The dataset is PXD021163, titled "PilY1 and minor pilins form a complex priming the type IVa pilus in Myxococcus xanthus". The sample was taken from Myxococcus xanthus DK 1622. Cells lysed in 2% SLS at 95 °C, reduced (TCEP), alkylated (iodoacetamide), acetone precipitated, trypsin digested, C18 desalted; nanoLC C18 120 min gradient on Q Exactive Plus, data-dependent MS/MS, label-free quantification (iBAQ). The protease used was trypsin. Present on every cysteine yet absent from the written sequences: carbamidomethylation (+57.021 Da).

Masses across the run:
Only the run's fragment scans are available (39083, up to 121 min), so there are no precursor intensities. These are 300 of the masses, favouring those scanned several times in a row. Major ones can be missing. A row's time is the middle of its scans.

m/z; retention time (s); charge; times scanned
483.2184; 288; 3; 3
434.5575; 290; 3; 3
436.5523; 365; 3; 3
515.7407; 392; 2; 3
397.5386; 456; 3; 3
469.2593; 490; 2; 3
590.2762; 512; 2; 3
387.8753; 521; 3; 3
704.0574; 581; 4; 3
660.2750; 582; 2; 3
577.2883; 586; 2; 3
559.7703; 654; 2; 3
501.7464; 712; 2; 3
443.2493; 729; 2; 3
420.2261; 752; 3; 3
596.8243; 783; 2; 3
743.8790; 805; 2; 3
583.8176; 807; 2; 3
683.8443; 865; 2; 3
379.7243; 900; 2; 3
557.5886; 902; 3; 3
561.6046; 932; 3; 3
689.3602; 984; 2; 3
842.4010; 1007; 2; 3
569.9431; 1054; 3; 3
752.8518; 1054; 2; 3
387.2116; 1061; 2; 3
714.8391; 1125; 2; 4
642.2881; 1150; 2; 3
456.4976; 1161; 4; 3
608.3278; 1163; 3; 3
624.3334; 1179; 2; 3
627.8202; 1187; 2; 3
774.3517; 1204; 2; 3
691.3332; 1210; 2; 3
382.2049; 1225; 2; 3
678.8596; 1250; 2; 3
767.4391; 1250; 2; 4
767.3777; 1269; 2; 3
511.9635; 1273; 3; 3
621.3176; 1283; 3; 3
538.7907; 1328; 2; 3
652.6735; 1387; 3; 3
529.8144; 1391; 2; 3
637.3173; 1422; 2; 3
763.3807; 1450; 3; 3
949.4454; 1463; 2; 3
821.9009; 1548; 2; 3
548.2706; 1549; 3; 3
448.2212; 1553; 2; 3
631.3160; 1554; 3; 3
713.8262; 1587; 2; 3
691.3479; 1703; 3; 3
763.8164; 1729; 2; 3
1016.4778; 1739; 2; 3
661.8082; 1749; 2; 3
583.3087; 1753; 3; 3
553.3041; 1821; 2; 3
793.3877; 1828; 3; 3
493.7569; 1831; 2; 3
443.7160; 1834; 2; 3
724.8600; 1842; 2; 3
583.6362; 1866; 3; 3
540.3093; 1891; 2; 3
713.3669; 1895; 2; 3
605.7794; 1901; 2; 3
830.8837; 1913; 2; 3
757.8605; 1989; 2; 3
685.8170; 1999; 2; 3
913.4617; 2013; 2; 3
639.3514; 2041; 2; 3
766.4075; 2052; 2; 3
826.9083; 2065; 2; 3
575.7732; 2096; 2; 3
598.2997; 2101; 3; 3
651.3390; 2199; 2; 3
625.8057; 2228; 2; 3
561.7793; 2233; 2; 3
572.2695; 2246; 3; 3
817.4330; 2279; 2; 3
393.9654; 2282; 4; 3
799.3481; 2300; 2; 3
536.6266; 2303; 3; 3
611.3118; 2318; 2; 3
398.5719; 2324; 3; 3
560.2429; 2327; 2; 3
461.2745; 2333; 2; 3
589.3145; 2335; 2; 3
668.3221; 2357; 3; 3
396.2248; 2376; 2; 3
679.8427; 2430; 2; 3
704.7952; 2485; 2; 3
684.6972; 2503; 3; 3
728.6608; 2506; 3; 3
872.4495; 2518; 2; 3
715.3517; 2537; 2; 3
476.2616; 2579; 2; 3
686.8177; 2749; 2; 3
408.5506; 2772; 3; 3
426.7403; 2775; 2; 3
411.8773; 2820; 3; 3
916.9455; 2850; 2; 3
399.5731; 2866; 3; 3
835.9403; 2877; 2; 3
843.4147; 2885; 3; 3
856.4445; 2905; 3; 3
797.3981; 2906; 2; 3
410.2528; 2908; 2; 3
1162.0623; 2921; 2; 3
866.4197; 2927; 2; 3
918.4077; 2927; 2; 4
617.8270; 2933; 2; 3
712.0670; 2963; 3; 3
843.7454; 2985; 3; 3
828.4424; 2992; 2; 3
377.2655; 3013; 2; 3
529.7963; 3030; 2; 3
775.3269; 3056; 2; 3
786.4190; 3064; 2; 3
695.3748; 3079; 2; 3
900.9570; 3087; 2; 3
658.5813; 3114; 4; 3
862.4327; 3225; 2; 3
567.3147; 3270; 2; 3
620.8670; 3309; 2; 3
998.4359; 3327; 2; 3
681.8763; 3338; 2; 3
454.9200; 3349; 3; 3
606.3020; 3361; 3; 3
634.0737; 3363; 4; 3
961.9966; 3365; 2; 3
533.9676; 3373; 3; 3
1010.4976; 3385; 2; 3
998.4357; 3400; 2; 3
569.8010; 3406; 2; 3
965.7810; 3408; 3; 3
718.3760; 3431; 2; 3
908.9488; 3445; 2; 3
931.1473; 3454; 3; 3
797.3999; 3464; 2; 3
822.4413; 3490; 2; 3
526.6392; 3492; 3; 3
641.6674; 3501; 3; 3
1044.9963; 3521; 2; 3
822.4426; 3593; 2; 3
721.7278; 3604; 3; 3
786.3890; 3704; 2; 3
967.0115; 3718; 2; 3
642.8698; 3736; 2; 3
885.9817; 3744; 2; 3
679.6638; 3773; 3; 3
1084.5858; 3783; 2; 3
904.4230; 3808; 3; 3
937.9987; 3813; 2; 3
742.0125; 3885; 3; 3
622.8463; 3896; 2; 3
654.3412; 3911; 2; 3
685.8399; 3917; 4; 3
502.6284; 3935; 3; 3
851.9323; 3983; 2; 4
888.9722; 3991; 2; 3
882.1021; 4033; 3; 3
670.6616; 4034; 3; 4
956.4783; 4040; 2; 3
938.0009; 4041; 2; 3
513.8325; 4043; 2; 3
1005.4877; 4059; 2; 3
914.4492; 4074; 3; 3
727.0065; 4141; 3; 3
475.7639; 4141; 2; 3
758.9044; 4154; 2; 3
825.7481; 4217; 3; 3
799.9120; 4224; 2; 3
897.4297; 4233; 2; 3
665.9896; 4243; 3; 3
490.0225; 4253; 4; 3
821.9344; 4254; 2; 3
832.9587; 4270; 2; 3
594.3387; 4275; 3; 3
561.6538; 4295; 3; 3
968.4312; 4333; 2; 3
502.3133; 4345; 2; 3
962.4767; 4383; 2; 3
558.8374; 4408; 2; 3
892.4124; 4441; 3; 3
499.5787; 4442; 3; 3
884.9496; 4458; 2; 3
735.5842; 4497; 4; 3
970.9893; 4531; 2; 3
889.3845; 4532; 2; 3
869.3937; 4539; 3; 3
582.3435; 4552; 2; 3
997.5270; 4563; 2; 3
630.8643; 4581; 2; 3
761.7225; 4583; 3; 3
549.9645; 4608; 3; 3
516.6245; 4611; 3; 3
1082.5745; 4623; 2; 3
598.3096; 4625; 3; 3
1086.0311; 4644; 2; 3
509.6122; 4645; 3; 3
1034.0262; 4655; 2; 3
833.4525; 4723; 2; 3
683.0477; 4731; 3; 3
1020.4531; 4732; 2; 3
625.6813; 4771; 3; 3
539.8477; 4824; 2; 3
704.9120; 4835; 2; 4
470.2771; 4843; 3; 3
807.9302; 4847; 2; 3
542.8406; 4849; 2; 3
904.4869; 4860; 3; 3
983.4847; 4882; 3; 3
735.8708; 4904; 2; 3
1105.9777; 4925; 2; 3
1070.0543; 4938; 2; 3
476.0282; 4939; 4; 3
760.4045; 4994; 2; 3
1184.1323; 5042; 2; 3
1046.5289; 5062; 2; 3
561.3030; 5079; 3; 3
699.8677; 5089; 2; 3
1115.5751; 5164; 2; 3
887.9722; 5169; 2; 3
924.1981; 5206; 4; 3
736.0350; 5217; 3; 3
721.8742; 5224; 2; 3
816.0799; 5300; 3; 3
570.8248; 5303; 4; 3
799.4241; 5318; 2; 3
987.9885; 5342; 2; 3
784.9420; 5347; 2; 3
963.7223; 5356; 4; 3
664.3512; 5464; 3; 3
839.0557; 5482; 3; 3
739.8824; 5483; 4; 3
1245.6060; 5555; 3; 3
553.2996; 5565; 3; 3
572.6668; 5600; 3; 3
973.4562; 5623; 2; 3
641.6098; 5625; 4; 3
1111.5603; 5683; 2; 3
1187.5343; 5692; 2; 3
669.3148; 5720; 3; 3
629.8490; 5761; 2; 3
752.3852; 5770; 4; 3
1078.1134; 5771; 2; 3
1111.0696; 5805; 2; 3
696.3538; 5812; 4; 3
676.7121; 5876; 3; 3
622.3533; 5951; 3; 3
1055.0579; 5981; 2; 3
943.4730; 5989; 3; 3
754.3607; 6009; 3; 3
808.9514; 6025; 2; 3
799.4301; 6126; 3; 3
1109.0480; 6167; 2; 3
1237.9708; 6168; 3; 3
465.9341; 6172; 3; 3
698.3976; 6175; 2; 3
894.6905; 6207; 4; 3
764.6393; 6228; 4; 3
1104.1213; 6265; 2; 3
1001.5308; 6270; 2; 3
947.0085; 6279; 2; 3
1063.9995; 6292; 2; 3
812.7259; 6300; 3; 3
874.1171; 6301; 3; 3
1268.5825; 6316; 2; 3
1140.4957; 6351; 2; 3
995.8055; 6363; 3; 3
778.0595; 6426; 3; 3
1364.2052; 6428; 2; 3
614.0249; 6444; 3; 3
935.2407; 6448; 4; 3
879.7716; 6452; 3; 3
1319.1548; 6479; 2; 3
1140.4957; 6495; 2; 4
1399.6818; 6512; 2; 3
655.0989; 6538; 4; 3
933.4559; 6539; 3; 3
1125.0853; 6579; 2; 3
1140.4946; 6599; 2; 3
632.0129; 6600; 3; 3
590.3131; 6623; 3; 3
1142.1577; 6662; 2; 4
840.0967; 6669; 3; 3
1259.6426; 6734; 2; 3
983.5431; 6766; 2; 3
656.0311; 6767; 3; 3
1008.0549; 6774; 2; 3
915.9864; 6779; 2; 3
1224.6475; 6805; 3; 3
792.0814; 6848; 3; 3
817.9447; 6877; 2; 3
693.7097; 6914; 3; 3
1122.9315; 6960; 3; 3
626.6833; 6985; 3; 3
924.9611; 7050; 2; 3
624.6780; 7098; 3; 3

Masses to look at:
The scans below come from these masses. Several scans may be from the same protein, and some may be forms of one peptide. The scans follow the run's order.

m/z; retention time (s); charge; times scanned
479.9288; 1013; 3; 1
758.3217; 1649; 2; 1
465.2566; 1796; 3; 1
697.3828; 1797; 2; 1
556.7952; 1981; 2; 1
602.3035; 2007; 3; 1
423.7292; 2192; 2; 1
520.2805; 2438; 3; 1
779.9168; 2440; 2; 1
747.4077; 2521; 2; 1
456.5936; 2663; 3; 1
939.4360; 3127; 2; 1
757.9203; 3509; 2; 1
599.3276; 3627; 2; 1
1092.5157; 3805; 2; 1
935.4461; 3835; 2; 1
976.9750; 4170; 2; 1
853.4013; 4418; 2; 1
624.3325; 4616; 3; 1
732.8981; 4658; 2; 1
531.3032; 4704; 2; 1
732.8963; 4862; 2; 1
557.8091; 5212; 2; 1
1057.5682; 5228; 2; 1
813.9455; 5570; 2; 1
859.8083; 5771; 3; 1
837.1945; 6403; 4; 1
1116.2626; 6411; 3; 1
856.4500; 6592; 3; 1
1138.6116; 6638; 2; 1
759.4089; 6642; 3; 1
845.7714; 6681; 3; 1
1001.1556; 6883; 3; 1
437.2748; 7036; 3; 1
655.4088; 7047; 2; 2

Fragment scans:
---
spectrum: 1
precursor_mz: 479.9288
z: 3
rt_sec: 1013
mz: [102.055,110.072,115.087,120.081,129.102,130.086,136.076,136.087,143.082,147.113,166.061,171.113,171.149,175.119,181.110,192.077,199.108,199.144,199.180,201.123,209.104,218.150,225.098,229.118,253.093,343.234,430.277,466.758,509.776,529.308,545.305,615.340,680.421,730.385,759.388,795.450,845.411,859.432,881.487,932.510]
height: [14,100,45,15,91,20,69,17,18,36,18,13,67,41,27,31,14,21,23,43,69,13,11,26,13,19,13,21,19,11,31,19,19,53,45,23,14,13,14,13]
Peptide call: AHPTVHDAVVHVR
Match confidence: 0.90
Other candidates: n/a
Source protein: Non-ribosomal peptide synthetase/polyketide synthase (MXAN_3779, Q1D5W2)
Fragment assignments: immonium H 110.072 | y1 175.119 | a2 181.110 | b2 209.104 | y8^2+ 466.758 | y11^2+ 615.340 | y6 680.421 | y7 795.450 | y8 932.510
Further peaks fit a co-eluting peptide: VENADALAR, 2+, precursor 479.75. Ions: b2 229.118 | y4 430.277 | y5 545.305 | y7 730.385 | y8 859.432

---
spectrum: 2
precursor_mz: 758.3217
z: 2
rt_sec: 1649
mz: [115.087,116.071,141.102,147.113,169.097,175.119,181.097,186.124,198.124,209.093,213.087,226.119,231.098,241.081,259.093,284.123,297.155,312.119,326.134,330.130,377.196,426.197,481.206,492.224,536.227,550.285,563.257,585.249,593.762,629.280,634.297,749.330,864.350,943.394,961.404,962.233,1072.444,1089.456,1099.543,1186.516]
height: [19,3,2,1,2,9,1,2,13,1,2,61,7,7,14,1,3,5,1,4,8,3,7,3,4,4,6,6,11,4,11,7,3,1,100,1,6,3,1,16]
Peptide call: EEAPQPDDAADMAR
Match confidence: 0.99
Other candidates: n/a
Source protein: Non-ribosomal peptide synthetase/polyketide synthase (MXAN_3779, Q1D5W2)
Fragment assignments: int AP-CO 141.102 | int AP 169.097 | y1 175.119 | int PQ-CO 198.124 | int PD 213.087 | int PQ 226.119 | a2 231.098 | b2-H2O 241.081 | b2 259.093 | int APQ 297.155 | b3-H2O 312.119 | b3 330.130 | y3 377.196 | int EAPQ 426.197 | y9^2+ 481.206 | y4 492.224 | y10-H2O^2+ 536.227 | y5 563.257 | y11-NH3^2+ 585.249 | y11^2+ 593.762 | y12^2+ 629.280 | y6 634.297 | y7 749.330 | y8 864.350 | y9-H2O 943.394 | y9 961.404 | y10-NH3 1072.444 | y10 1089.456 | y11 1186.516

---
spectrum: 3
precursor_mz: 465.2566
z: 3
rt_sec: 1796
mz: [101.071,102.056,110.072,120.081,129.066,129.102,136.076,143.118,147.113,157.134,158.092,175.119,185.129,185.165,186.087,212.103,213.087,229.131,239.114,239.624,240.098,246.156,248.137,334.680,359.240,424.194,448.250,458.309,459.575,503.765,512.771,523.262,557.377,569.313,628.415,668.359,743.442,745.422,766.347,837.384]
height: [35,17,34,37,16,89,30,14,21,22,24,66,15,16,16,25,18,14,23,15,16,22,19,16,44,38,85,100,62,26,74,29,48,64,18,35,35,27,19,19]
Peptide call: THGQVQDAVVLAR
Match confidence: 0.99
Other candidates: n/a
Source protein: Non-ribosomal peptide synthetase/polyketide synthase (MXAN_3779, Q1D5W2)
Fragment assignments: immonium Q 101.071 | immonium H 110.072 | int LA-CO 157.134 | y1-NH3 158.092 | y1 175.119 | int LA 185.129 | int GQ 186.087 | y2-NH3 229.131 | b2 239.114 | y2 246.156 | y3 359.240 | b4 424.194 | y4 458.309 | b5 523.262 | y5 557.377 | y6 628.415 | y7 743.442 | b7 766.347 | b8 837.384

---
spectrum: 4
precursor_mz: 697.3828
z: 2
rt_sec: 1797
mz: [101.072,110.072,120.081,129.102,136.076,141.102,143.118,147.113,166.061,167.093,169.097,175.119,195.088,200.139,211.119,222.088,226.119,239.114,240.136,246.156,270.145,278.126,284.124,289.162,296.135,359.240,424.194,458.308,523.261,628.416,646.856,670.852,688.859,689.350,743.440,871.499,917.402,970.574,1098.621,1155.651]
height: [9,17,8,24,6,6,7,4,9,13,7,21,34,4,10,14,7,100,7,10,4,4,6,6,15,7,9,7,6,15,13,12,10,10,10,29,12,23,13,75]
The same neutral mass as scan 3, in a different charge state and at about the same time. Recurring here: that scan's b4, b5, y1, y2, y3, y4, y6 and y7.
Peptide call: THGQVQDAVVLAR
Match confidence: 0.99
Other candidates: n/a
Source protein: Non-ribosomal peptide synthetase/polyketide synthase (MXAN_3779, Q1D5W2)
Fragment assignments: immonium Q 101.072 | immonium H 110.072 | int HG-CO 167.093 | y1 175.119 | int HG 195.088 | a2 211.119 | b2 239.114 | y2 246.156 | b3-H2O 278.126 | b3 296.135 | y3 359.240 | b4 424.194 | y4 458.308 | b5 523.261 | y6 628.416 | y12^2+ 646.856 | y7 743.440 | y8 871.499 | y9 970.574 | y10 1098.621 | y11 1155.651

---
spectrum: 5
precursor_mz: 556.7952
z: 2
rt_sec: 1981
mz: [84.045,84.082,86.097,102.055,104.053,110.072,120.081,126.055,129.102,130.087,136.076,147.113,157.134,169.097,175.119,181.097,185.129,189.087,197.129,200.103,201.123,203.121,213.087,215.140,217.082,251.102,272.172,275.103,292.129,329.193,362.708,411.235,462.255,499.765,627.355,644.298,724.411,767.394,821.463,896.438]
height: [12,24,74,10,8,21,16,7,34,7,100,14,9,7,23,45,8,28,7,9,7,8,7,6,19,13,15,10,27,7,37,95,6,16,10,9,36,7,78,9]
Peptide call: YQPPALNPGR
Match confidence: 0.99
Other candidates: n/a
Source protein: Non-ribosomal peptide synthetase/polyketide synthase (MXAN_3779, Q1D5W2)
Fragment assignments: immonium Q-NH3 84.045 | immonium L/I 86.097 | immonium Y 136.076 | int AL-CO 157.134 | int PA 169.097 | y1 175.119 | int AL 185.129 | b2-NH3 275.103 | b2 292.129 | y3 329.193 | y7^2+ 362.708 | y8^2+ 411.235 | y6 627.355 | y7 724.411 | y8 821.463

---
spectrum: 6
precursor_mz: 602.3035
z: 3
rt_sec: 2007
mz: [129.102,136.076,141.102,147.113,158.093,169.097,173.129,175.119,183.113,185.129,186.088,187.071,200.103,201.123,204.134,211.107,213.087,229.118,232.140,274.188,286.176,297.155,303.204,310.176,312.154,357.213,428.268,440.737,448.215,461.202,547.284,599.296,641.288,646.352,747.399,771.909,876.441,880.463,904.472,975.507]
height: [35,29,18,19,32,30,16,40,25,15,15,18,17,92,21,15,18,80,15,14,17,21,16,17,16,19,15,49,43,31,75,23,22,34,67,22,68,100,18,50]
Peptide call: NAPAQSDAAVPALTHADR
Match confidence: 0.60
Other candidates: n/a
Source protein: Non-ribosomal peptide synthetase/polyketide synthase (MXAN_3779, Q1D5W2), if the peptide is right
Fragment assignments: a2 158.093 | y1 175.119 | b2 186.088 | int ALT 286.176 | int PAQ 297.155 | y8^2+ 440.737 | y5 599.296 | y8 880.463
Further peaks fit a co-eluting peptide: EVVETVVSEGR, 2+, precursor 602.31. Ions: b2 229.118 | y2 232.140 | y4 448.215 | y5 547.284 | y6 646.352 | y7 747.399 | y8 876.441 | y9 975.507

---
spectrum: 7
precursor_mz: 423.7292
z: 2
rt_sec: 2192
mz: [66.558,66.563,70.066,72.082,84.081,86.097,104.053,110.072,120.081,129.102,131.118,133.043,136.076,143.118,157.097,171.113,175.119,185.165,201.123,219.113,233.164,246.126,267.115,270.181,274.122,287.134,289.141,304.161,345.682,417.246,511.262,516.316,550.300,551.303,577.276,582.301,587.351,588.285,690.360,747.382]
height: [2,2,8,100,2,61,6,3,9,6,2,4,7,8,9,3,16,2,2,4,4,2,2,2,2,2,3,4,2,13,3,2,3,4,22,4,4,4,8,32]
Peptide call: VGLCLER
Match confidence: 0.99
Other candidates: n/a
Source protein: Non-ribosomal peptide synthetase/polyketide synthase (MXAN_3779, Q1D5W2)
Fragment assignments: immonium V 72.082 | immonium L/I 86.097 | a2 129.102 | immonium C(cam) 133.043 | int GL-CO 143.118 | b2 157.097 | int GL 171.113 | y1 175.119 | int LC-CO 246.126 | b3 270.181 | int LC 274.122 | y2-NH3 287.134 | y4^2+ 289.141 | y2 304.161 | y5^2+ 345.682 | y3 417.246 | y4 577.276 | y5 690.360 | y6 747.382

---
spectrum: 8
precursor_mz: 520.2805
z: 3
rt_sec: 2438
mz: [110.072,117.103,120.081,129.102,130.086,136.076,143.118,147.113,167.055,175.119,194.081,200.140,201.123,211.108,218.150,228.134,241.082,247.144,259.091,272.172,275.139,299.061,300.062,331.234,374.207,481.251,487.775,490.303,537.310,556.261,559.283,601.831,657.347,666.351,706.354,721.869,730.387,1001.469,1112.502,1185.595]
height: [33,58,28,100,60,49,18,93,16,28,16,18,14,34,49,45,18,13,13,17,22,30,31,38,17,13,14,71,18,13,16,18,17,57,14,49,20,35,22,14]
Peptide call: VQEEVQRPFDLAK
Match confidence: 0.99
Other candidates: n/a
Source protein: Non-ribosomal peptide synthetase/polyketide synthase (MXAN_3779, Q1D5W2)
Fragment assignments: immonium F 120.081 | y1-H2O 129.102 | y1-NH3 130.086 | y1 147.113 | a2 200.140 | y2-NH3 201.123 | b2-NH3 211.108 | y2 218.150 | b2 228.134 | int EE-H2O 241.082 | int EE 259.091 | y3 331.234 | y8^2+ 487.775 | y9^2+ 537.310 | y10^2+ 601.831 | y11-H2O^2+ 657.347 | y11^2+ 666.351 | y12-NH3^2+ 721.869 | y12^2+ 730.387

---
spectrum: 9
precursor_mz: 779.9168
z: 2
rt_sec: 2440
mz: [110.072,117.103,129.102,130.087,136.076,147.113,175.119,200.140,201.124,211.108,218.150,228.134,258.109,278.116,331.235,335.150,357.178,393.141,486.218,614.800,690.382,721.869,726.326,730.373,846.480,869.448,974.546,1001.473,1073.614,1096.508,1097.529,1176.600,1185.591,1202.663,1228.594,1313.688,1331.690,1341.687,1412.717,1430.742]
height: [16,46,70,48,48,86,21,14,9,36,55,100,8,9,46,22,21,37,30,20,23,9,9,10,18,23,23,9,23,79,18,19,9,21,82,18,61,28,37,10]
The same neutral mass as scan 8, in a different charge state and at about the same time. Recurring here: scan 8's b2, y1, y2, y3 and y12^2+.
Peptide call: VQEEVQRPFDLAK
Match confidence: 0.99
Other candidates: n/a
Source protein: Non-ribosomal peptide synthetase/polyketide synthase (MXAN_3779, Q1D5W2)
Fragment assignments: y1-H2O 129.102 | y1-NH3 130.087 | y1 147.113 | a2 200.140 | y2-NH3 201.124 | b2-NH3 211.108 | y2 218.150 | b2 228.134 | int QE 258.109 | y3 331.235 | b3 357.178 | b4 486.218 | b10^2+ 614.800 | y6 690.382 | y12-NH3^2+ 721.869 | y12^2+ 730.373 | y7 846.480 | b7 869.448 | y8 974.546 | y9 1073.614 | y10 1202.663 | b10 1228.594 | y11-H2O 1313.688 | y11 1331.690 | b11 1341.687 | b12 1412.717

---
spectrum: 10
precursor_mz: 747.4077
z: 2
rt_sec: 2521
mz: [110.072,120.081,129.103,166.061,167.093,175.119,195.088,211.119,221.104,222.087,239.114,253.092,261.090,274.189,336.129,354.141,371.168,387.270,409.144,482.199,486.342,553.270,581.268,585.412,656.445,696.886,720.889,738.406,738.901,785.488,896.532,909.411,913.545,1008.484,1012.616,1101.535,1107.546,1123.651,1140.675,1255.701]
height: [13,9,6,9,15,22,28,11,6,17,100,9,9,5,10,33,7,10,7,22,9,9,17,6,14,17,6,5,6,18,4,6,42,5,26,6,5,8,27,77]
Peptide call: THDQVQEAVVLVR
Match confidence: 0.99
Other candidates: n/a
Source protein: Non-ribosomal peptide synthetase/polyketide synthase (MXAN_3779, Q1D5W2)
Fragment assignments: immonium H 110.072 | y1 175.119 | a2 211.119 | b2-H2O 221.104 | b2 239.114 | int HD 253.092 | y2 274.189 | b3-H2O 336.129 | b3 354.141 | y3 387.270 | b4 482.199 | y4 486.342 | a5 553.270 | b5 581.268 | y5 585.412 | y6 656.445 | y12^2+ 696.886 | precursor-H2O^2+ 738.406 | precursor-NH3^2+ 738.901 | y7 785.488 | b8 909.411 | y8 913.545 | b9 1008.484 | y9 1012.616 | b10 1107.546 | y10-NH3 1123.651 | y10 1140.675 | y11 1255.701

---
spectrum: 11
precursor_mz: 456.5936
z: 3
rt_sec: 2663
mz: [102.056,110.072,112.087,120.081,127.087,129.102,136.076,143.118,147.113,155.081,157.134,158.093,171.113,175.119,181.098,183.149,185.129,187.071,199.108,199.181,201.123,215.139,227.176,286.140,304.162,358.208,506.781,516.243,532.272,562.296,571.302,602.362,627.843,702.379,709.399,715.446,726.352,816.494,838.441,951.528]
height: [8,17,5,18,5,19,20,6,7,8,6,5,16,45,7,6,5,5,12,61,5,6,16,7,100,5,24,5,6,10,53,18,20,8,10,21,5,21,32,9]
Peptide call: LLEGVLARPDER
Match confidence: 0.99
Other candidates: n/a
Source protein: Non-ribosomal peptide synthetase/polyketide synthase (MXAN_3779, Q1D5W2)
Fragment assignments: immonium E 102.056 | immonium R-NH3 112.087 | int LA-CO 157.134 | y1-NH3 158.093 | y1 175.119 | int LA 185.129 | int EG 187.071 | a2 199.181 | b2 227.176 | int EGV 286.140 | y2 304.162 | y9^2+ 506.781 | y4 516.243 | y10-H2O^2+ 562.296 | y10^2+ 571.302 | y11^2+ 627.843 | y6-NH3 726.352

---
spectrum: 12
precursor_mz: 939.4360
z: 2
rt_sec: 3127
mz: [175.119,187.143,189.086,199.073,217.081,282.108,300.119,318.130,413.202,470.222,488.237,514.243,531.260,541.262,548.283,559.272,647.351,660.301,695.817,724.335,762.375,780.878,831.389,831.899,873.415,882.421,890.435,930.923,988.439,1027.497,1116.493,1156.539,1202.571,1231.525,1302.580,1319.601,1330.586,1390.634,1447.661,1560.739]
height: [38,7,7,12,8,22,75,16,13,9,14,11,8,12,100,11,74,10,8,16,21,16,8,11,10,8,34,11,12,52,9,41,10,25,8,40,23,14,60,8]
Peptide call: DTTLGAYEHQDVPFER
Match confidence: 0.99
Other candidates: n/a
Source protein: Non-ribosomal peptide synthetase/polyketide synthase (MXAN_3779, Q1D5W2)
Fragment assignments: y1 175.119 | a2 189.086 | b2-H2O 199.073 | b2 217.081 | b3-H2O 300.119 | b3 318.130 | b4-H2O 413.202 | b5-H2O 470.222 | b5 488.237 | y8^2+ 514.243 | y4-NH3 531.260 | b6-H2O 541.262 | y4 548.283 | b6 559.272 | y5 647.351 | y10^2+ 660.301 | y11^2+ 695.817 | y12^2+ 724.335 | y6 762.375 | y13^2+ 780.878 | y14^2+ 831.389 | y7-NH3 873.415 | y7 890.435 | precursor-NH3^2+ 930.923 | b9 988.439 | y8 1027.497 | b10 1116.493 | y9 1156.539 | b11 1231.525 | y10-NH3 1302.580 | y10 1319.601 | b12 1330.586 | y11 1390.634 | y12 1447.661 | y13 1560.739

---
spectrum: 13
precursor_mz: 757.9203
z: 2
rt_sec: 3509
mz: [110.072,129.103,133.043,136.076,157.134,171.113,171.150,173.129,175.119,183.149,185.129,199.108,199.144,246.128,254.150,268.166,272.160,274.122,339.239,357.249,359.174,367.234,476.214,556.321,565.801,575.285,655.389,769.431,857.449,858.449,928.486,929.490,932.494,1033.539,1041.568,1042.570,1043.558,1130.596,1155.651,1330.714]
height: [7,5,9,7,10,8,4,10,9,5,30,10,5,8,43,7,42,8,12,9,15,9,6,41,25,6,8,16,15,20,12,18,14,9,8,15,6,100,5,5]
Peptide call: LASLPTYNVPANVR
Match confidence: 0.99
Other candidates: n/a
Source protein: Non-ribosomal peptide synthetase/polyketide synthase (MXAN_3779, Q1D5W2)
Fragment assignments: immonium Y 136.076 | a2 157.134 | int PT-CO 171.113 | y1 175.119 | b2 185.129 | int PT 199.108 | b3-H2O 254.150 | int VPA 268.166 | b3 272.160 | b4-H2O 367.234 | int PTYN 476.214 | y5 556.321 | y10^2+ 565.801 | int PTYNV 575.285 | y6 655.389 | y7 769.431 | y8 932.494 | y9 1033.539 | y10 1130.596 | y12 1330.714
Further peaks fit a co-eluting peptide: VVCIIAPENAASIR, 2+, precursor 756.91. Ions: b2 199.144 | b3 359.174 | y8 857.449 | y9 928.486 | y10 1041.568

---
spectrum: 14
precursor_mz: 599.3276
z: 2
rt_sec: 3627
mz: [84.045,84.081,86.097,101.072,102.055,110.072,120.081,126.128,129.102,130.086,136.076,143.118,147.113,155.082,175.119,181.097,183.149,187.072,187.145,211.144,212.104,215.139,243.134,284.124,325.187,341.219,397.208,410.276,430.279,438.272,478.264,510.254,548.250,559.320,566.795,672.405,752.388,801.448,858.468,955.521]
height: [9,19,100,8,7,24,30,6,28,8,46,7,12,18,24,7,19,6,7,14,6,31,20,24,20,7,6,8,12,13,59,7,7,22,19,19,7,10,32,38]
Peptide call: IEPGEIEAALR
Match confidence: 0.99
Other candidates: n/a
Source protein: Non-ribosomal peptide synthetase/polyketide synthase (MXAN_3779, Q1D5W2)
Fragment assignments: immonium E-H2O 84.045 | immonium L/I 86.097 | immonium E 102.055 | int PG 155.082 | y1 175.119 | int GE 187.072 | a2 215.139 | b2 243.134 | int EPG 284.124 | b4 397.208 | y4 430.279 | y9^2+ 478.264 | y5 559.320 | y6 672.405 | y7 801.448 | y8 858.468 | y9 955.521

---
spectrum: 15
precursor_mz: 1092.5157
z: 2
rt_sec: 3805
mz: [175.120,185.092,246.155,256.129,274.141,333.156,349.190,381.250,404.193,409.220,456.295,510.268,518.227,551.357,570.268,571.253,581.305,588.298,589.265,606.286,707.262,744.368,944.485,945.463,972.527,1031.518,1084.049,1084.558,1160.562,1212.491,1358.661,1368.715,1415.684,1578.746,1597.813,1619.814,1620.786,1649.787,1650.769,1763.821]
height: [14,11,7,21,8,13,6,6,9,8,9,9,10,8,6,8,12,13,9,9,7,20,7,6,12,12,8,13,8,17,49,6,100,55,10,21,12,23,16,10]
Peptide call: TTAFNAYGPTESTVYATYAR
Match confidence: 0.99
Other candidates: n/a
Source protein: Non-ribosomal peptide synthetase/polyketide synthase (MXAN_3779, Q1D5W2)
Fragment assignments: y1 175.120 | b2-H2O 185.092 | y2 246.155 | b3-H2O 256.129 | b3 274.141 | int AFN 333.156 | int AFNA 404.193 | y3 409.220 | y4 510.268 | b5-NH3 518.227 | y5 581.305 | b6-NH3 589.265 | b6 606.286 | y6 744.368 | y8 944.485 | y9 1031.518 | y10 1160.562 | y12 1358.661 | y13 1415.684 | y14 1578.746 | y15 1649.787 | y16 1763.821

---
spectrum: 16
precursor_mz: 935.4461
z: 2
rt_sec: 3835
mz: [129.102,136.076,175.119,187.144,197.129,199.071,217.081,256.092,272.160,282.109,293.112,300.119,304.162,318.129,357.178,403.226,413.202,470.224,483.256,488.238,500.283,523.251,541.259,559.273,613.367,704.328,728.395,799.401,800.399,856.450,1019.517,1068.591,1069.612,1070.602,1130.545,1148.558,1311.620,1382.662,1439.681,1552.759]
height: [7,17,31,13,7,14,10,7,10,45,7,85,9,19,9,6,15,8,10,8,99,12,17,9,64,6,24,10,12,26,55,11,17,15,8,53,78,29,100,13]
Peptide call: DTTLGAYEYQDLPVER
Match confidence: 0.99
Other candidates: n/a
Source protein: Non-ribosomal peptide synthetase/polyketide synthase (MXAN_3779, Q1D5W2)
Fragment assignments: immonium Y 136.076 | y1 175.119 | int PV 197.129 | b2-H2O 199.071 | b2 217.081 | int TLG 272.160 | int YE 293.112 | b3-H2O 300.119 | y2 304.162 | b3 318.129 | int QDL 357.178 | y3 403.226 | b4-H2O 413.202 | b5-H2O 470.224 | y4-NH3 483.256 | b5 488.238 | y4 500.283 | b6-H2O 541.259 | b6 559.273 | y5 613.367 | b7-H2O 704.328 | y6 728.395 | y7 856.450 | y8 1019.517 | y9-H2O 1130.545 | y9 1148.558 | y10 1311.620 | y11 1382.662 | y12 1439.681 | y13 1552.759

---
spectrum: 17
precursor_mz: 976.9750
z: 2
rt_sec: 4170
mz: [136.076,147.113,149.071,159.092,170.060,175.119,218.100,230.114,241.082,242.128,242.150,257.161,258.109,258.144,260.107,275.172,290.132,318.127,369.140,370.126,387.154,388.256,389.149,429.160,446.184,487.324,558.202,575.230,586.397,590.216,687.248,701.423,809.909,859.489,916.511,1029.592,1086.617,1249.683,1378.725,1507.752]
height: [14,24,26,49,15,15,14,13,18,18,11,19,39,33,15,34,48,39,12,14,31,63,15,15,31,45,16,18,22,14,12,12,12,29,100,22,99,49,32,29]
Peptide call: WMQEEYGLGGTDVVLQK
Match confidence: 0.99
Other candidates: n/a
Source protein: Non-ribosomal peptide synthetase/polyketide synthase (MXAN_3779, Q1D5W2)
Fragment assignments: immonium Y 136.076 | y1 147.113 | immonium W 159.092 | int QE-CO 230.114 | int LQ 242.150 | y2-H2O 257.161 | int QE 258.109 | y2-NH3 258.144 | int MQ 260.107 | y2 275.172 | a2 290.132 | b2 318.127 | int QEE-H2O 369.140 | int QEE 387.154 | y3 388.256 | int MQE 389.149 | b3-NH3 429.160 | b3 446.184 | y4 487.324 | b4-NH3 558.202 | b4 575.230 | y5 586.397 | b5-NH3 687.248 | y6 701.423 | y15-NH3^2+ 809.909 | y8 859.489 | y9 916.511 | y10 1029.592 | y11 1086.617 | y12 1249.683 | y13 1378.725 | y14 1507.752

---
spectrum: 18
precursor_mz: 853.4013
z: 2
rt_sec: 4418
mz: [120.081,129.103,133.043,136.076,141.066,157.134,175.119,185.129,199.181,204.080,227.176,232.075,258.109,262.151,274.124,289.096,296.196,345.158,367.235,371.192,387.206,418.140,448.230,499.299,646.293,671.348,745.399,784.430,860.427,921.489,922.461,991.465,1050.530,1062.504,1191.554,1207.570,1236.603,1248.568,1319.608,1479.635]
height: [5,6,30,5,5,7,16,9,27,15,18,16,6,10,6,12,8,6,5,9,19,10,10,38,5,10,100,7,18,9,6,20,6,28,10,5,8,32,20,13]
Peptide call: ILCAGEAMDPSLWSR
Match confidence: 0.90
Other candidates: n/a
Source protein: Non-ribosomal peptide synthetase/polyketide synthase (MXAN_3779, Q1D5W2)
Fragment assignments: immonium C(cam) 133.043 | y1 175.119 | a2 199.181 | int CA-CO 204.080 | b2 227.176 | int CA 232.075 | int AGE 258.109 | y2 262.151 | int LC 274.124 | int CAG 289.096 | int LCA 345.158 | b3 387.206 | int CAGE 418.140 | y3 448.230 | y6 745.399 | y7 860.427 | y8 991.465 | y9 1062.504 | y10 1191.554 | y11 1248.568 | y12 1319.608 | y13 1479.635
Further peaks fit a co-eluting peptide: ALADVWEHLGDPVQR, 2+, precursor 853.44. Ions: b2 185.129 | b4 371.192 | y4 499.299 | y6 671.348 | y7 784.430 | y8 921.489 | y9 1050.530 | b11 1207.570

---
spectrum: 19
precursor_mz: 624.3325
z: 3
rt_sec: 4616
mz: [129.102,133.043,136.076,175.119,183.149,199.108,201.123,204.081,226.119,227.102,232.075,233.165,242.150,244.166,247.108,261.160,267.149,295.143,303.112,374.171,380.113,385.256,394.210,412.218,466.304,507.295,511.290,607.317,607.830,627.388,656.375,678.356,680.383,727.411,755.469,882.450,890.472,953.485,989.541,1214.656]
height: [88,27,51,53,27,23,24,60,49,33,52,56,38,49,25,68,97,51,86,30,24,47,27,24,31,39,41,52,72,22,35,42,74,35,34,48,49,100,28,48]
Peptide call: CAALGALPFDLDKGPVAR
Match confidence: 0.90
Other candidates: n/a
Source protein: Non-ribosomal peptide synthetase/polyketide synthase (MXAN_3779, Q1D5W2)
Fragment assignments: a1 133.043 | y1 175.119 | a2 204.081 | b2 232.075 | int ALG 242.150 | b3 303.112 | y11^2+ 607.830 | y11 1214.656

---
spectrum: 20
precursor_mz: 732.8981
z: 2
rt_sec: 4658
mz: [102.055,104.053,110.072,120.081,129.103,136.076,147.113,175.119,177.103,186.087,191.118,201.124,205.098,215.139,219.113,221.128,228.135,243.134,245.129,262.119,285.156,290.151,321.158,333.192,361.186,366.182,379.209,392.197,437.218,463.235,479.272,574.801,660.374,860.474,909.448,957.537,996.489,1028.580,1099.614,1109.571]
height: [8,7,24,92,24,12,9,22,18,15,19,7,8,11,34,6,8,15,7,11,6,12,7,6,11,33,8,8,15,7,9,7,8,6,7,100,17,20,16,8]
Peptide call: AFFAAPTVATLAER
Match confidence: 0.99
Other candidates: n/a
Source protein: Non-ribosomal peptide synthetase/polyketide synthase (MXAN_3779, Q1D5W2)
Fragment assignments: immonium E 102.055 | immonium F 120.081 | y1 175.119 | a2 191.118 | int TV 201.124 | int TL 215.139 | b2 219.113 | int FAA 290.151 | b3 366.182 | b4 437.218 | y9^2+ 479.272 | y6 660.374 | y9 957.537 | y10 1028.580 | y11 1099.614

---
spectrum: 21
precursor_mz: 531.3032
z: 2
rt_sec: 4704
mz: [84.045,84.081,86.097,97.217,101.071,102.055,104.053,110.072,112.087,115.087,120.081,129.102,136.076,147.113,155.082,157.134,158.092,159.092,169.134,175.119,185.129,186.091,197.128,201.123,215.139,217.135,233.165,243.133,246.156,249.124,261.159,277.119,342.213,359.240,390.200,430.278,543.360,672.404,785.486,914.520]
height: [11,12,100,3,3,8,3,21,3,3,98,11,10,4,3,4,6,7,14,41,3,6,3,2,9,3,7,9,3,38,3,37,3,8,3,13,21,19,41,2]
Peptide call: FELELALAR
Match confidence: 0.99
Other candidates: n/a
Source protein: Non-ribosomal peptide synthetase/polyketide synthase (MXAN_3779, Q1D5W2)
Fragment assignments: immonium E-H2O 84.045 | immonium L/I 86.097 | immonium E 102.055 | immonium R-NH3 112.087 | immonium F 120.081 | int LA-CO 157.134 | y1-NH3 158.092 | y1 175.119 | int LA 185.129 | int EL-CO 215.139 | int EL 243.133 | y2 246.156 | a2 249.124 | b2 277.119 | y3-NH3 342.213 | y3 359.240 | b3 390.200 | y4 430.278 | y5 543.360 | y6 672.404 | y7 785.486

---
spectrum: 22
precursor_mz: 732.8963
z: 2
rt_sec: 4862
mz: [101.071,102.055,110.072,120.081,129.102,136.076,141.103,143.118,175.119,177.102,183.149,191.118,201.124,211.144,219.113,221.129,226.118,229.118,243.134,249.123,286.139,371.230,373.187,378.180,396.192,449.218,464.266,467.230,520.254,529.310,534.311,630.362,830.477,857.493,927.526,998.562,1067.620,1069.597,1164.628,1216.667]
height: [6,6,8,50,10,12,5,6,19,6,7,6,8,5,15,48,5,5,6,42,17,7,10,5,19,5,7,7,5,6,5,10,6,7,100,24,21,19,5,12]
Peptide call: TFFAAPTVAALAER
Match confidence: 0.99
Other candidates: n/a
Source protein: Non-ribosomal peptide synthetase/polyketide synthase (MXAN_3779, Q1D5W2)
Fragment assignments: immonium E 102.055 | immonium F 120.081 | y1 175.119 | int FA-CO 191.118 | int TV 201.124 | int FA 219.113 | a2 221.129 | b2 249.123 | b3-H2O 378.180 | b3 396.192 | b4-H2O 449.218 | y9^2+ 464.266 | b4 467.230 | b5-H2O 520.254 | y6 630.362 | y8 830.477 | y9 927.526 | y10 998.562 | y11 1069.597 | y12 1216.667

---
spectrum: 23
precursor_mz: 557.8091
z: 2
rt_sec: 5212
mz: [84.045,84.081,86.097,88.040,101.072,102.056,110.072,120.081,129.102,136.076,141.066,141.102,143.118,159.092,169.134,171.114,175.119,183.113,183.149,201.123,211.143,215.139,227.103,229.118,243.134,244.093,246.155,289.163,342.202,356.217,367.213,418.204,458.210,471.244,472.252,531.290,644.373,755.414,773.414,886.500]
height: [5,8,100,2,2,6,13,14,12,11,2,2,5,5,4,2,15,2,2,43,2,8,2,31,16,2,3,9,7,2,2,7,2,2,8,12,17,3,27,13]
Peptide call: LVEELQVER
Match confidence: 0.90
Other candidates: LEVELQVER (confidence 0.05)
Source protein: Non-ribosomal peptide synthetase/polyketide synthase (MXAN_3779, Q1D5W2)
Fragment assignments (top candidate): immonium E-H2O 84.045 | immonium L/I 86.097 | immonium Q 101.072 | immonium E 102.056 | y1 175.119 | int VE-CO 201.123 | int EL-CO 215.139 | int VE 229.118 | int EL 243.134 | b3 342.202 | b4 471.244 | y4 531.290 | y5 644.373 | y6 773.414

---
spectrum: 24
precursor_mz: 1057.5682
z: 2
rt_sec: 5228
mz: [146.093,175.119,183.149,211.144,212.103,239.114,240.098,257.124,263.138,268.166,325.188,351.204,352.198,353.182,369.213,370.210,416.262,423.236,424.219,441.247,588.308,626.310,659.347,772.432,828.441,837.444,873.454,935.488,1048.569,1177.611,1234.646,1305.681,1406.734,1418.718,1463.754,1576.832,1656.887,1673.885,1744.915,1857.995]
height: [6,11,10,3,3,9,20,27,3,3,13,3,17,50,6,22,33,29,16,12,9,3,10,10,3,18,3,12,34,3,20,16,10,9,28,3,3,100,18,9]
Peptide call: QQLAPLGTAGELYLAGDGLAR
Match confidence: 0.99
Other candidates: n/a
Source protein: Non-ribosomal peptide synthetase/polyketide synthase (MXAN_3779, Q1D5W2)
Fragment assignments: y1 175.119 | int PL-CO 183.149 | int PL 211.144 | b2-H2O 239.114 | b2-NH3 240.098 | b2 257.124 | int PLG 268.166 | b3-H2O 352.198 | b3-NH3 353.182 | int PLGT 369.213 | b3 370.210 | y4 416.262 | b4-H2O 423.236 | b4-NH3 424.219 | b4 441.247 | y6 588.308 | y7 659.347 | y8 772.432 | y17-H2O^2+ 828.441 | y17^2+ 837.444 | y9 935.488 | y10 1048.569 | y11 1177.611 | y12 1234.646 | y13 1305.681 | y14 1406.734 | y15 1463.754 | y16 1576.832 | y17 1673.885 | y18 1744.915 | y19 1857.995

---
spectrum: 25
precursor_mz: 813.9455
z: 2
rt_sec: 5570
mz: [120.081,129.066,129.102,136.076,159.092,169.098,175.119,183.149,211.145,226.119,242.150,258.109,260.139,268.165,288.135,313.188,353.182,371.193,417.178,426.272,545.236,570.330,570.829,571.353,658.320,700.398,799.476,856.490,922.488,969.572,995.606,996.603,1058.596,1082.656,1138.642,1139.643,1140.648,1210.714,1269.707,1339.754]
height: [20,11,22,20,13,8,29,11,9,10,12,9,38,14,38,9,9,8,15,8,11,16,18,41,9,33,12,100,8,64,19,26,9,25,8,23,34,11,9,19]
Peptide call: TWEQLLGVEPISVR
Match confidence: 0.99
Other candidates: n/a
Source protein: Non-ribosomal peptide synthetase/polyketide synthase (MXAN_3779, Q1D5W2)
Fragment assignments: immonium W 159.092 | y1 175.119 | int PI-CO 183.149 | int PI 211.145 | int QL 242.150 | int EQ 258.109 | a2 260.139 | b2 288.135 | int EQL-H2O 353.182 | int EQL 371.193 | b3 417.178 | b4 545.236 | y5 571.353 | b5 658.320 | y6 700.398 | y7 799.476 | y8 856.490 | y9 969.572 | y10 1082.656 | y11 1210.714 | y12 1339.754

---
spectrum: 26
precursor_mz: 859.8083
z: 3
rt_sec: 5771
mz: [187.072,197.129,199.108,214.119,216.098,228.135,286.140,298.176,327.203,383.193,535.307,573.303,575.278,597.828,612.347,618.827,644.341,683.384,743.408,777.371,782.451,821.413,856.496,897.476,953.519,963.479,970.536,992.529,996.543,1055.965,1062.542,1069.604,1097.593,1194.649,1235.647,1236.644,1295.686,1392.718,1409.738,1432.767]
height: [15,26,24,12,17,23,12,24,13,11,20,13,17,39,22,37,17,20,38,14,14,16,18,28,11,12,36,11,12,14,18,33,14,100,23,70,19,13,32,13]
Peptide call: TPVFQAVLNVVNTPTVDVAHQSLK
Match confidence: 0.95
Other candidates: n/a
Source protein: Non-ribosomal peptide synthetase/polyketide synthase (MXAN_3779, Q1D5W2)
Fragment assignments: int PV 197.129 | b2 199.108 | int NV 214.119 | int NT 216.098 | int LN 228.135 | b3 298.176 | int VLN 327.203 | b5 573.303 | y11^2+ 597.828 | y5 612.347 | b6 644.341 | y6 683.384 | b7 743.408 | y7 782.451 | b8 856.496 | y8 897.476 | b9 970.536 | y9 996.543 | b10 1069.604 | y10 1097.593 | y11 1194.649 | y12 1295.686 | y13-NH3 1392.718 | y13 1409.738
Further peaks fit a co-eluting peptide: EGVPVPFGIFVGQDQK, 2+, precursor 858.95. Ions: b2 187.072 | b3 286.140 | b4 383.193 | y5 575.278 | y7 821.413 | y11 1235.647

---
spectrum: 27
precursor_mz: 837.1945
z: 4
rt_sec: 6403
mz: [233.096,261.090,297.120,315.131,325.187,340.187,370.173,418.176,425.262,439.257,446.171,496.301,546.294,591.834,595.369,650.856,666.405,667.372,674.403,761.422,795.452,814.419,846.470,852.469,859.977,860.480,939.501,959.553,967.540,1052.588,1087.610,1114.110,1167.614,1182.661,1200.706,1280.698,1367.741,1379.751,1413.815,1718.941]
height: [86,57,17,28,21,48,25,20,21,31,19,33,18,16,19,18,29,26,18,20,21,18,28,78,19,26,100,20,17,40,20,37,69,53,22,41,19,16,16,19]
Peptide call: MEGGAPVQVIHPPSQVPIEVLDLSGEAVAHLR
Match confidence: 0.90
Other candidates: n/a
Source protein: Non-ribosomal peptide synthetase/polyketide synthase (MXAN_3779, Q1D5W2)
Fragment assignments: a2 233.096 | b2 261.090 | int EGGA 315.131 | int PVQ 325.187 | int PIE 340.187 | a5 418.176 | y3 425.262 | int VPIE 439.257 | b5 446.171 | y4 496.301 | y5 595.369 | y6 666.405 | int PIEVLD 667.372 | int PVQVIH 674.403 | y7 795.452 | b16^2+ 814.419 | y8 852.469 | y16^2+ 859.977 | y16^2+ isotope 860.480 | y9 939.501 | y27^3+ 967.540 | y10 1052.588 | y21^2+ 1114.110 | y11 1167.614 | y12 1280.698 | y16 1718.941
Further peaks fit a co-eluting peptide: FIGGVLQLGAELSLTR, 2+, precursor 837.48. Ions: y8 846.470 | y9 959.553 | y10 1087.610 | y14 1413.815

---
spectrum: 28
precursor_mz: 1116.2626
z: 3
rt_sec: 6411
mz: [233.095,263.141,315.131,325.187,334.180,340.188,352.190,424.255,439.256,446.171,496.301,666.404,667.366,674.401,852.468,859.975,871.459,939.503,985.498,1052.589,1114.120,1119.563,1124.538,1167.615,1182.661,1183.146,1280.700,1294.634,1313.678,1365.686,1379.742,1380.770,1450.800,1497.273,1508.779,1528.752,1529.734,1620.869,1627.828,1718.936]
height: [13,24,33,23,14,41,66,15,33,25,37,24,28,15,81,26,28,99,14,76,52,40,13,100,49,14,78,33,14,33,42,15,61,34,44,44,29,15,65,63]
Peptide call: MEGGAPVQVIHPPSQVPIEVLDLSGEAVAHLR via the M+1 peak
Match confidence: 0.90
Other candidates: n/a
Source protein: Non-ribosomal peptide synthetase/polyketide synthase (MXAN_3779, Q1D5W2)
Fragment assignments: a2 233.095 | int EGGA 315.131 | y6-NH3^2+ 325.187 | int PIE 340.188 | int PVQV 424.255 | int VPIE 439.256 | b5 446.171 | y4 496.301 | y6 666.404 | int PIEVLD 667.366 | int PVQVIH 674.401 | y8 852.468 | y16^2+ 859.975 | y9 939.503 | y10 1052.589 | y21^2+ 1114.120 | b11 1119.563 | y11 1167.615 | y12 1280.700 | b13 1313.678 | y27^2+ 1450.800 | b15 1528.752 | b16 1627.828 | y16 1718.936

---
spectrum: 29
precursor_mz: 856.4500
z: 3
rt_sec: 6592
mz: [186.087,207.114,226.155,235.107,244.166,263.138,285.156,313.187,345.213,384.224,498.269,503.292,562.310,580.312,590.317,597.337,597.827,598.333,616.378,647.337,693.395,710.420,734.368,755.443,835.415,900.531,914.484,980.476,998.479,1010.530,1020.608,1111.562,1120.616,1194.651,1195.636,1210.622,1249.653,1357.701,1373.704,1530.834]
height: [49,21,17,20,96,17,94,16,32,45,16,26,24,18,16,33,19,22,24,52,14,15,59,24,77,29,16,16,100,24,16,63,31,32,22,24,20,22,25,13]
Peptide call: NAVVNVLGENLAYVIYTSGSTGTPK
Match confidence: 0.99
Other candidates: n/a
Source protein: Non-ribosomal peptide synthetase/polyketide synthase (MXAN_3779, Q1D5W2)
Fragment assignments: b2 186.087 | int AY-CO 207.114 | y2-H2O 226.155 | int AY 235.107 | y2 244.166 | int YV 263.138 | b3 285.156 | int VVN 313.187 | y3 345.213 | b4 384.224 | b5 498.269 | b6-NH3 580.312 | y6 590.317 | b6 597.337 | y7 647.337 | b7-NH3 693.395 | b7 710.420 | y8 734.368 | y9 835.415 | y10-H2O 980.476 | y10 998.479 | b10 1010.530 | y11 1111.562 | b12 1194.651 | y12 1210.622 | b13 1357.701 | y13 1373.704

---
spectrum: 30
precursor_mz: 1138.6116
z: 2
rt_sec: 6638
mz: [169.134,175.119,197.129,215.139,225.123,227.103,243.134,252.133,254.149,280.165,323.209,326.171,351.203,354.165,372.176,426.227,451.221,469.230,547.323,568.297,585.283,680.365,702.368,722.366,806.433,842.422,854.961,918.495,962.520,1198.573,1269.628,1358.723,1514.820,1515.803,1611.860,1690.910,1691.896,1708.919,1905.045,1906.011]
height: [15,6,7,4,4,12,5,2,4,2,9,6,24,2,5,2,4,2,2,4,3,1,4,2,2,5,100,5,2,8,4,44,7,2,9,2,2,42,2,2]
Peptide call: ELEPVPPGVPGELFIGGWGVAR
Match confidence: 0.90
Other candidates: n/a
Source protein: Non-ribosomal peptide synthetase/polyketide synthase (MXAN_3779, Q1D5W2)
Fragment assignments: int PV-CO 169.134 | y1 175.119 | int PV 197.129 | a2 215.139 | b2-H2O 225.123 | int EP 227.103 | b2 243.134 | int PPG 252.133 | int PGV 254.149 | int EPV 326.171 | int VPPG 351.203 | b3-H2O 354.165 | b3 372.176 | b4-H2O 451.221 | b4 469.230 | int PVPPGV 547.323 | b5 568.297 | y7 702.368 | y16^2+ 806.433 | y17^2+ 854.961 | b9 918.495 | y9 962.520 | y13 1358.723 | y15 1514.820 | y16 1611.860 | y17-H2O 1690.910 | y17-NH3 1691.896 | y17 1708.919 | y19 1905.045

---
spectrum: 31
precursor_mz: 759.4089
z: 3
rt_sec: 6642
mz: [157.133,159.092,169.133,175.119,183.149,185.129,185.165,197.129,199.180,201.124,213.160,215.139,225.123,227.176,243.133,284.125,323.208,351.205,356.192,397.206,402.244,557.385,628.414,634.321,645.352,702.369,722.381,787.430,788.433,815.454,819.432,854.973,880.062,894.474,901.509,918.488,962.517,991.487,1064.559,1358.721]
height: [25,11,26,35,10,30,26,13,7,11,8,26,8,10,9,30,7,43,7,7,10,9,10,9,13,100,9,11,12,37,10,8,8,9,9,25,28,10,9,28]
The same neutral mass as scan 30, at another charge and at about the same time. The peaks in common include that scan's b2, b9, y1, y7, y9, y13 and y17^2+.
Peptide call: ELEPVPPGVPGELFIGGWGVAR
Match confidence: 0.90
Other candidates: n/a
Source protein: Non-ribosomal peptide synthetase/polyketide synthase (MXAN_3779, Q1D5W2)
Fragment assignments: immonium W 159.092 | int PV-CO 169.133 | y1 175.119 | int PV 197.129 | a2 215.139 | b2-H2O 225.123 | b2 243.133 | int PGE 284.125 | int VPPG 351.205 | int PGEL 397.206 | y4 402.244 | y6 645.352 | y7 702.369 | y8 815.454 | b8 819.432 | y17^2+ 854.973 | b9 918.488 | y9 962.517 | y13 1358.721

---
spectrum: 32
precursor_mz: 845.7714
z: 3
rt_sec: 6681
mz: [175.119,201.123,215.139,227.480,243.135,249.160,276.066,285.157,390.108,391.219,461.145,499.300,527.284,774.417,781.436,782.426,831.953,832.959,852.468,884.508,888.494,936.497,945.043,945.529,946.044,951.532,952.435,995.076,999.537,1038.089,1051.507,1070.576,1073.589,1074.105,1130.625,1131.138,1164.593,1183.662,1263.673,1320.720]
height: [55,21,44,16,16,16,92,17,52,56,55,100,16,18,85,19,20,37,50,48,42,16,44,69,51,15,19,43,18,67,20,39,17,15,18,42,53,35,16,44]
Peptide call: DCNASVLLTLQHLADAWKPQVR
Match confidence: 0.90
Other candidates: n/a
Source protein: Non-ribosomal peptide synthetase/polyketide synthase (MXAN_3779, Q1D5W2)
Fragment assignments: y1 175.119 | int LT 215.139 | b2 276.066 | b3 390.108 | b4 461.145 | y4 499.300 | y9-NH3^2+ 527.284 | y13^2+ 781.436 | y14^2+ 831.953 | y7 884.508 | y15^2+ 888.494 | y16^2+ 945.043 | y8 999.537 | y18^2+ 1038.089 | y9 1070.576 | y20^2+ 1130.625 | y10 1183.662 | y11 1320.720

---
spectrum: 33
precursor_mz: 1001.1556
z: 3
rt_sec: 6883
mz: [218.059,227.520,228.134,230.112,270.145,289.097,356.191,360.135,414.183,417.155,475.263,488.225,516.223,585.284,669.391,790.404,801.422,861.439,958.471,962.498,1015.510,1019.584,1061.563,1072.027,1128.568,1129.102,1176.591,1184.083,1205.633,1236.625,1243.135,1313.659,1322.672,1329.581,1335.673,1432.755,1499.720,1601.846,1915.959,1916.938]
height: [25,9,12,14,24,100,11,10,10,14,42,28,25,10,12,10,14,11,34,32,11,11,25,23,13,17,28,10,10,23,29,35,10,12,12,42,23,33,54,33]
Peptide call: CGAAGVTQLNLPTAFWHDVTASLDAGTAR via the M+1 peak
Match confidence: 0.90
Other candidates: CGAAGVTQ[+0.9840]LNLPTAFWHDVTASLDAGTAR (confidence 0.05)
Source protein: Non-ribosomal peptide synthetase/polyketide synthase (MXAN_3779, Q1D5W2)
Fragment assignments (top candidate): b2 218.059 | int LN 228.134 | int TQ 230.112 | int PTA 270.145 | b3 289.097 | int QLN 356.191 | b4 360.135 | b5 417.155 | y5 475.263 | b6 516.223 | y8 790.404 | y9 861.439 | y18^2+ 958.471 | y10 962.498 | y11 1061.563 | y20^2+ 1072.027 | y21^2+ 1128.568 | y12 1176.591 | y22-NH3^2+ 1184.083 | y23^2+ 1243.135 | y13 1313.659 | y14 1499.720 | y18 1915.959

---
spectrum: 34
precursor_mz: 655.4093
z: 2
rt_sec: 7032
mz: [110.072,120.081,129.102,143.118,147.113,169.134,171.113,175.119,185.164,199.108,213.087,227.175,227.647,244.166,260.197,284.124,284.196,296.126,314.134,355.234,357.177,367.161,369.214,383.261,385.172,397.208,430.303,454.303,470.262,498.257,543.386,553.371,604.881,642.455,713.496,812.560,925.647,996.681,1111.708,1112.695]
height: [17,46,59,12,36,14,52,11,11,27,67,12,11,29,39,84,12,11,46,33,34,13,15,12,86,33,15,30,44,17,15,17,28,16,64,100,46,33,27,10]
Peptide call: TPDAIVAVLAVLK
Match confidence: 0.99
Other candidates: n/a
Source protein: Non-ribosomal peptide synthetase/polyketide synthase (MXAN_3779, Q1D5W2)
Fragment assignments: y1-H2O 129.102 | y1 147.113 | a2 171.113 | b2 199.108 | int PD 213.087 | y2 260.197 | int PDA 284.124 | int AIV 284.196 | b3-H2O 296.126 | b3 314.134 | int AIVA 355.234 | a4 357.177 | b4-H2O 367.161 | b4 385.172 | int PDAI 397.208 | y4 430.303 | a5 470.262 | b5 498.257 | y5 543.386 | y12^2+ 604.881 | y6 642.455 | y7 713.496 | y8 812.560 | y9 925.647 | y10 996.681 | y11 1111.708

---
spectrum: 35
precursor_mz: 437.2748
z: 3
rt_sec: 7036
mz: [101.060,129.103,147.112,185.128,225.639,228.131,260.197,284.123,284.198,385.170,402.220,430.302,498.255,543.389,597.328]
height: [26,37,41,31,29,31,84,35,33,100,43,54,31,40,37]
Same neutral mass as scan 34, at another charge and at about the same time. The peaks in common include that scan's b4, b5, y1, y2, y4 and y5.
Peptide call: TPDAIVAVLAVLK
Match confidence: 0.99
Other candidates: n/a
Source protein: Non-ribosomal peptide synthetase/polyketide synthase (MXAN_3779, Q1D5W2)
Fragment assignments: y1-H2O 129.103 | y1 147.112 | int AI 185.128 | y2 260.197 | int PDA 284.123 | int AIV 284.198 | b4 385.170 | y4 430.302 | b5 498.255 | y5 543.389 | b6 597.328

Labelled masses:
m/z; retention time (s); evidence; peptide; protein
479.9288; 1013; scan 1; AHPTVHDAVVHVR; Non-ribosomal peptide synthetase/polyketide synthase (Q1D5W2)
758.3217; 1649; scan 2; EEAPQPDDAADMAR; Non-ribosomal peptide synthetase/polyketide synthase (Q1D5W2)
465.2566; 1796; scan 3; THGQVQDAVVLAR; Non-ribosomal peptide synthetase/polyketide synthase (Q1D5W2)
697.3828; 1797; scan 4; THGQVQDAVVLAR; Non-ribosomal peptide synthetase/polyketide synthase (Q1D5W2)
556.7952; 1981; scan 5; YQPPALNPGR; Non-ribosomal peptide synthetase/polyketide synthase (Q1D5W2)
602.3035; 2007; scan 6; NAPAQSDAAVPALTHADR (uncertain); Non-ribosomal peptide synthetase/polyketide synthase (Q1D5W2), if the peptide is right
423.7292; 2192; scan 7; VGLCLER; Non-ribosomal peptide synthetase/polyketide synthase (Q1D5W2)
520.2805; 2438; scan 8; VQEEVQRPFDLAK; Non-ribosomal peptide synthetase/polyketide synthase (Q1D5W2)
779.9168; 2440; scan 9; VQEEVQRPFDLAK; Non-ribosomal peptide synthetase/polyketide synthase (Q1D5W2)
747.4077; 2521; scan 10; THDQVQEAVVLVR; Non-ribosomal peptide synthetase/polyketide synthase (Q1D5W2)
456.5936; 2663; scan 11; LLEGVLARPDER; Non-ribosomal peptide synthetase/polyketide synthase (Q1D5W2)
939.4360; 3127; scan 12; DTTLGAYEHQDVPFER; Non-ribosomal peptide synthetase/polyketide synthase (Q1D5W2)
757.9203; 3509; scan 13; LASLPTYNVPANVR; Non-ribosomal peptide synthetase/polyketide synthase (Q1D5W2)
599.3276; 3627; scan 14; IEPGEIEAALR; Non-ribosomal peptide synthetase/polyketide synthase (Q1D5W2)
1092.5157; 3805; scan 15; TTAFNAYGPTESTVYATYAR; Non-ribosomal peptide synthetase/polyketide synthase (Q1D5W2)
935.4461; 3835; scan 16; DTTLGAYEYQDLPVER; Non-ribosomal peptide synthetase/polyketide synthase (Q1D5W2)
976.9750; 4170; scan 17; WMQEEYGLGGTDVVLQK; Non-ribosomal peptide synthetase/polyketide synthase (Q1D5W2)
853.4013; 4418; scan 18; ILCAGEAMDPSLWSR; Non-ribosomal peptide synthetase/polyketide synthase (Q1D5W2)
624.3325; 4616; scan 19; CAALGALPFDLDKGPVAR; Non-ribosomal peptide synthetase/polyketide synthase (Q1D5W2)
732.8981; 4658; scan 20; AFFAAPTVATLAER; Non-ribosomal peptide synthetase/polyketide synthase (Q1D5W2)
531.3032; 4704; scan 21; FELELALAR; Non-ribosomal peptide synthetase/polyketide synthase (Q1D5W2)
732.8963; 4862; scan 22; TFFAAPTVAALAER; Non-ribosomal peptide synthetase/polyketide synthase (Q1D5W2)
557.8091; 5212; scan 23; LVEELQVER; Non-ribosomal peptide synthetase/polyketide synthase (Q1D5W2)
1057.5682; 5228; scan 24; QQLAPLGTAGELYLAGDGLAR; Non-ribosomal peptide synthetase/polyketide synthase (Q1D5W2)
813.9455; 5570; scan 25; TWEQLLGVEPISVR; Non-ribosomal peptide synthetase/polyketide synthase (Q1D5W2)
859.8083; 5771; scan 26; TPVFQAVLNVVNTPTVDVAHQSLK; Non-ribosomal peptide synthetase/polyketide synthase (Q1D5W2)
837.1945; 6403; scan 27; MEGGAPVQVIHPPSQVPIEVLDLSGEAVAHLR; Non-ribosomal peptide synthetase/polyketide synthase (Q1D5W2)
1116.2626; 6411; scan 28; MEGGAPVQVIHPPSQVPIEVLDLSGEAVAHLR via the M+1 peak; Non-ribosomal peptide synthetase/polyketide synthase (Q1D5W2)
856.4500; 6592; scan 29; NAVVNVLGENLAYVIYTSGSTGTPK; Non-ribosomal peptide synthetase/polyketide synthase (Q1D5W2)
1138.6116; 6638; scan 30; ELEPVPPGVPGELFIGGWGVAR; Non-ribosomal peptide synthetase/polyketide synthase (Q1D5W2)
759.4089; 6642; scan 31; ELEPVPPGVPGELFIGGWGVAR; Non-ribosomal peptide synthetase/polyketide synthase (Q1D5W2)
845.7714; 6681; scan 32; DCNASVLLTLQHLADAWKPQVR; Non-ribosomal peptide synthetase/polyketide synthase (Q1D5W2)
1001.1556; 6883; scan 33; CGAAGVTQLNLPTAFWHDVTASLDAGTAR via the M+1 peak; Non-ribosomal peptide synthetase/polyketide synthase (Q1D5W2)
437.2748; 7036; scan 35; TPDAIVAVLAVLK; Non-ribosomal peptide synthetase/polyketide synthase (Q1D5W2)
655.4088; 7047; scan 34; TPDAIVAVLAVLK; Non-ribosomal peptide synthetase/polyketide synthase (Q1D5W2)

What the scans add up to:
- Scans 1, 2, 3, 4, 5, 7, 8, 9, 10, 11, 12, 13, 14, 15, 16, 17, 18, 19, 20, 21, 22, 23, 24, 25, 26, 27, 28, 29, 30, 31, 32, 33, 34 and 35: 29 peptides of Non-ribosomal peptide synthetase/polyketide synthase (MXAN_3779, Q1D5W2). These scans cover residues 8802-8819, 9046-9069, 9336-9352, 9829-9860, 9868-9880, 10208-10221, 10276-10295, 10318-10339, 10358-10382, 10643-10655, 10792-10805, 11141-11165, 11246-11257, 11515-11543, 11626-11647, 11703-11726, 12213-12228, 12278-12286, 12486-12499, 12778-12790, 12922-12935, 13681-13695, 13702-13721, 13748-13768, 13936-13949 and 14204-14213 of its 14274 residues. Scan 6 may belong here too.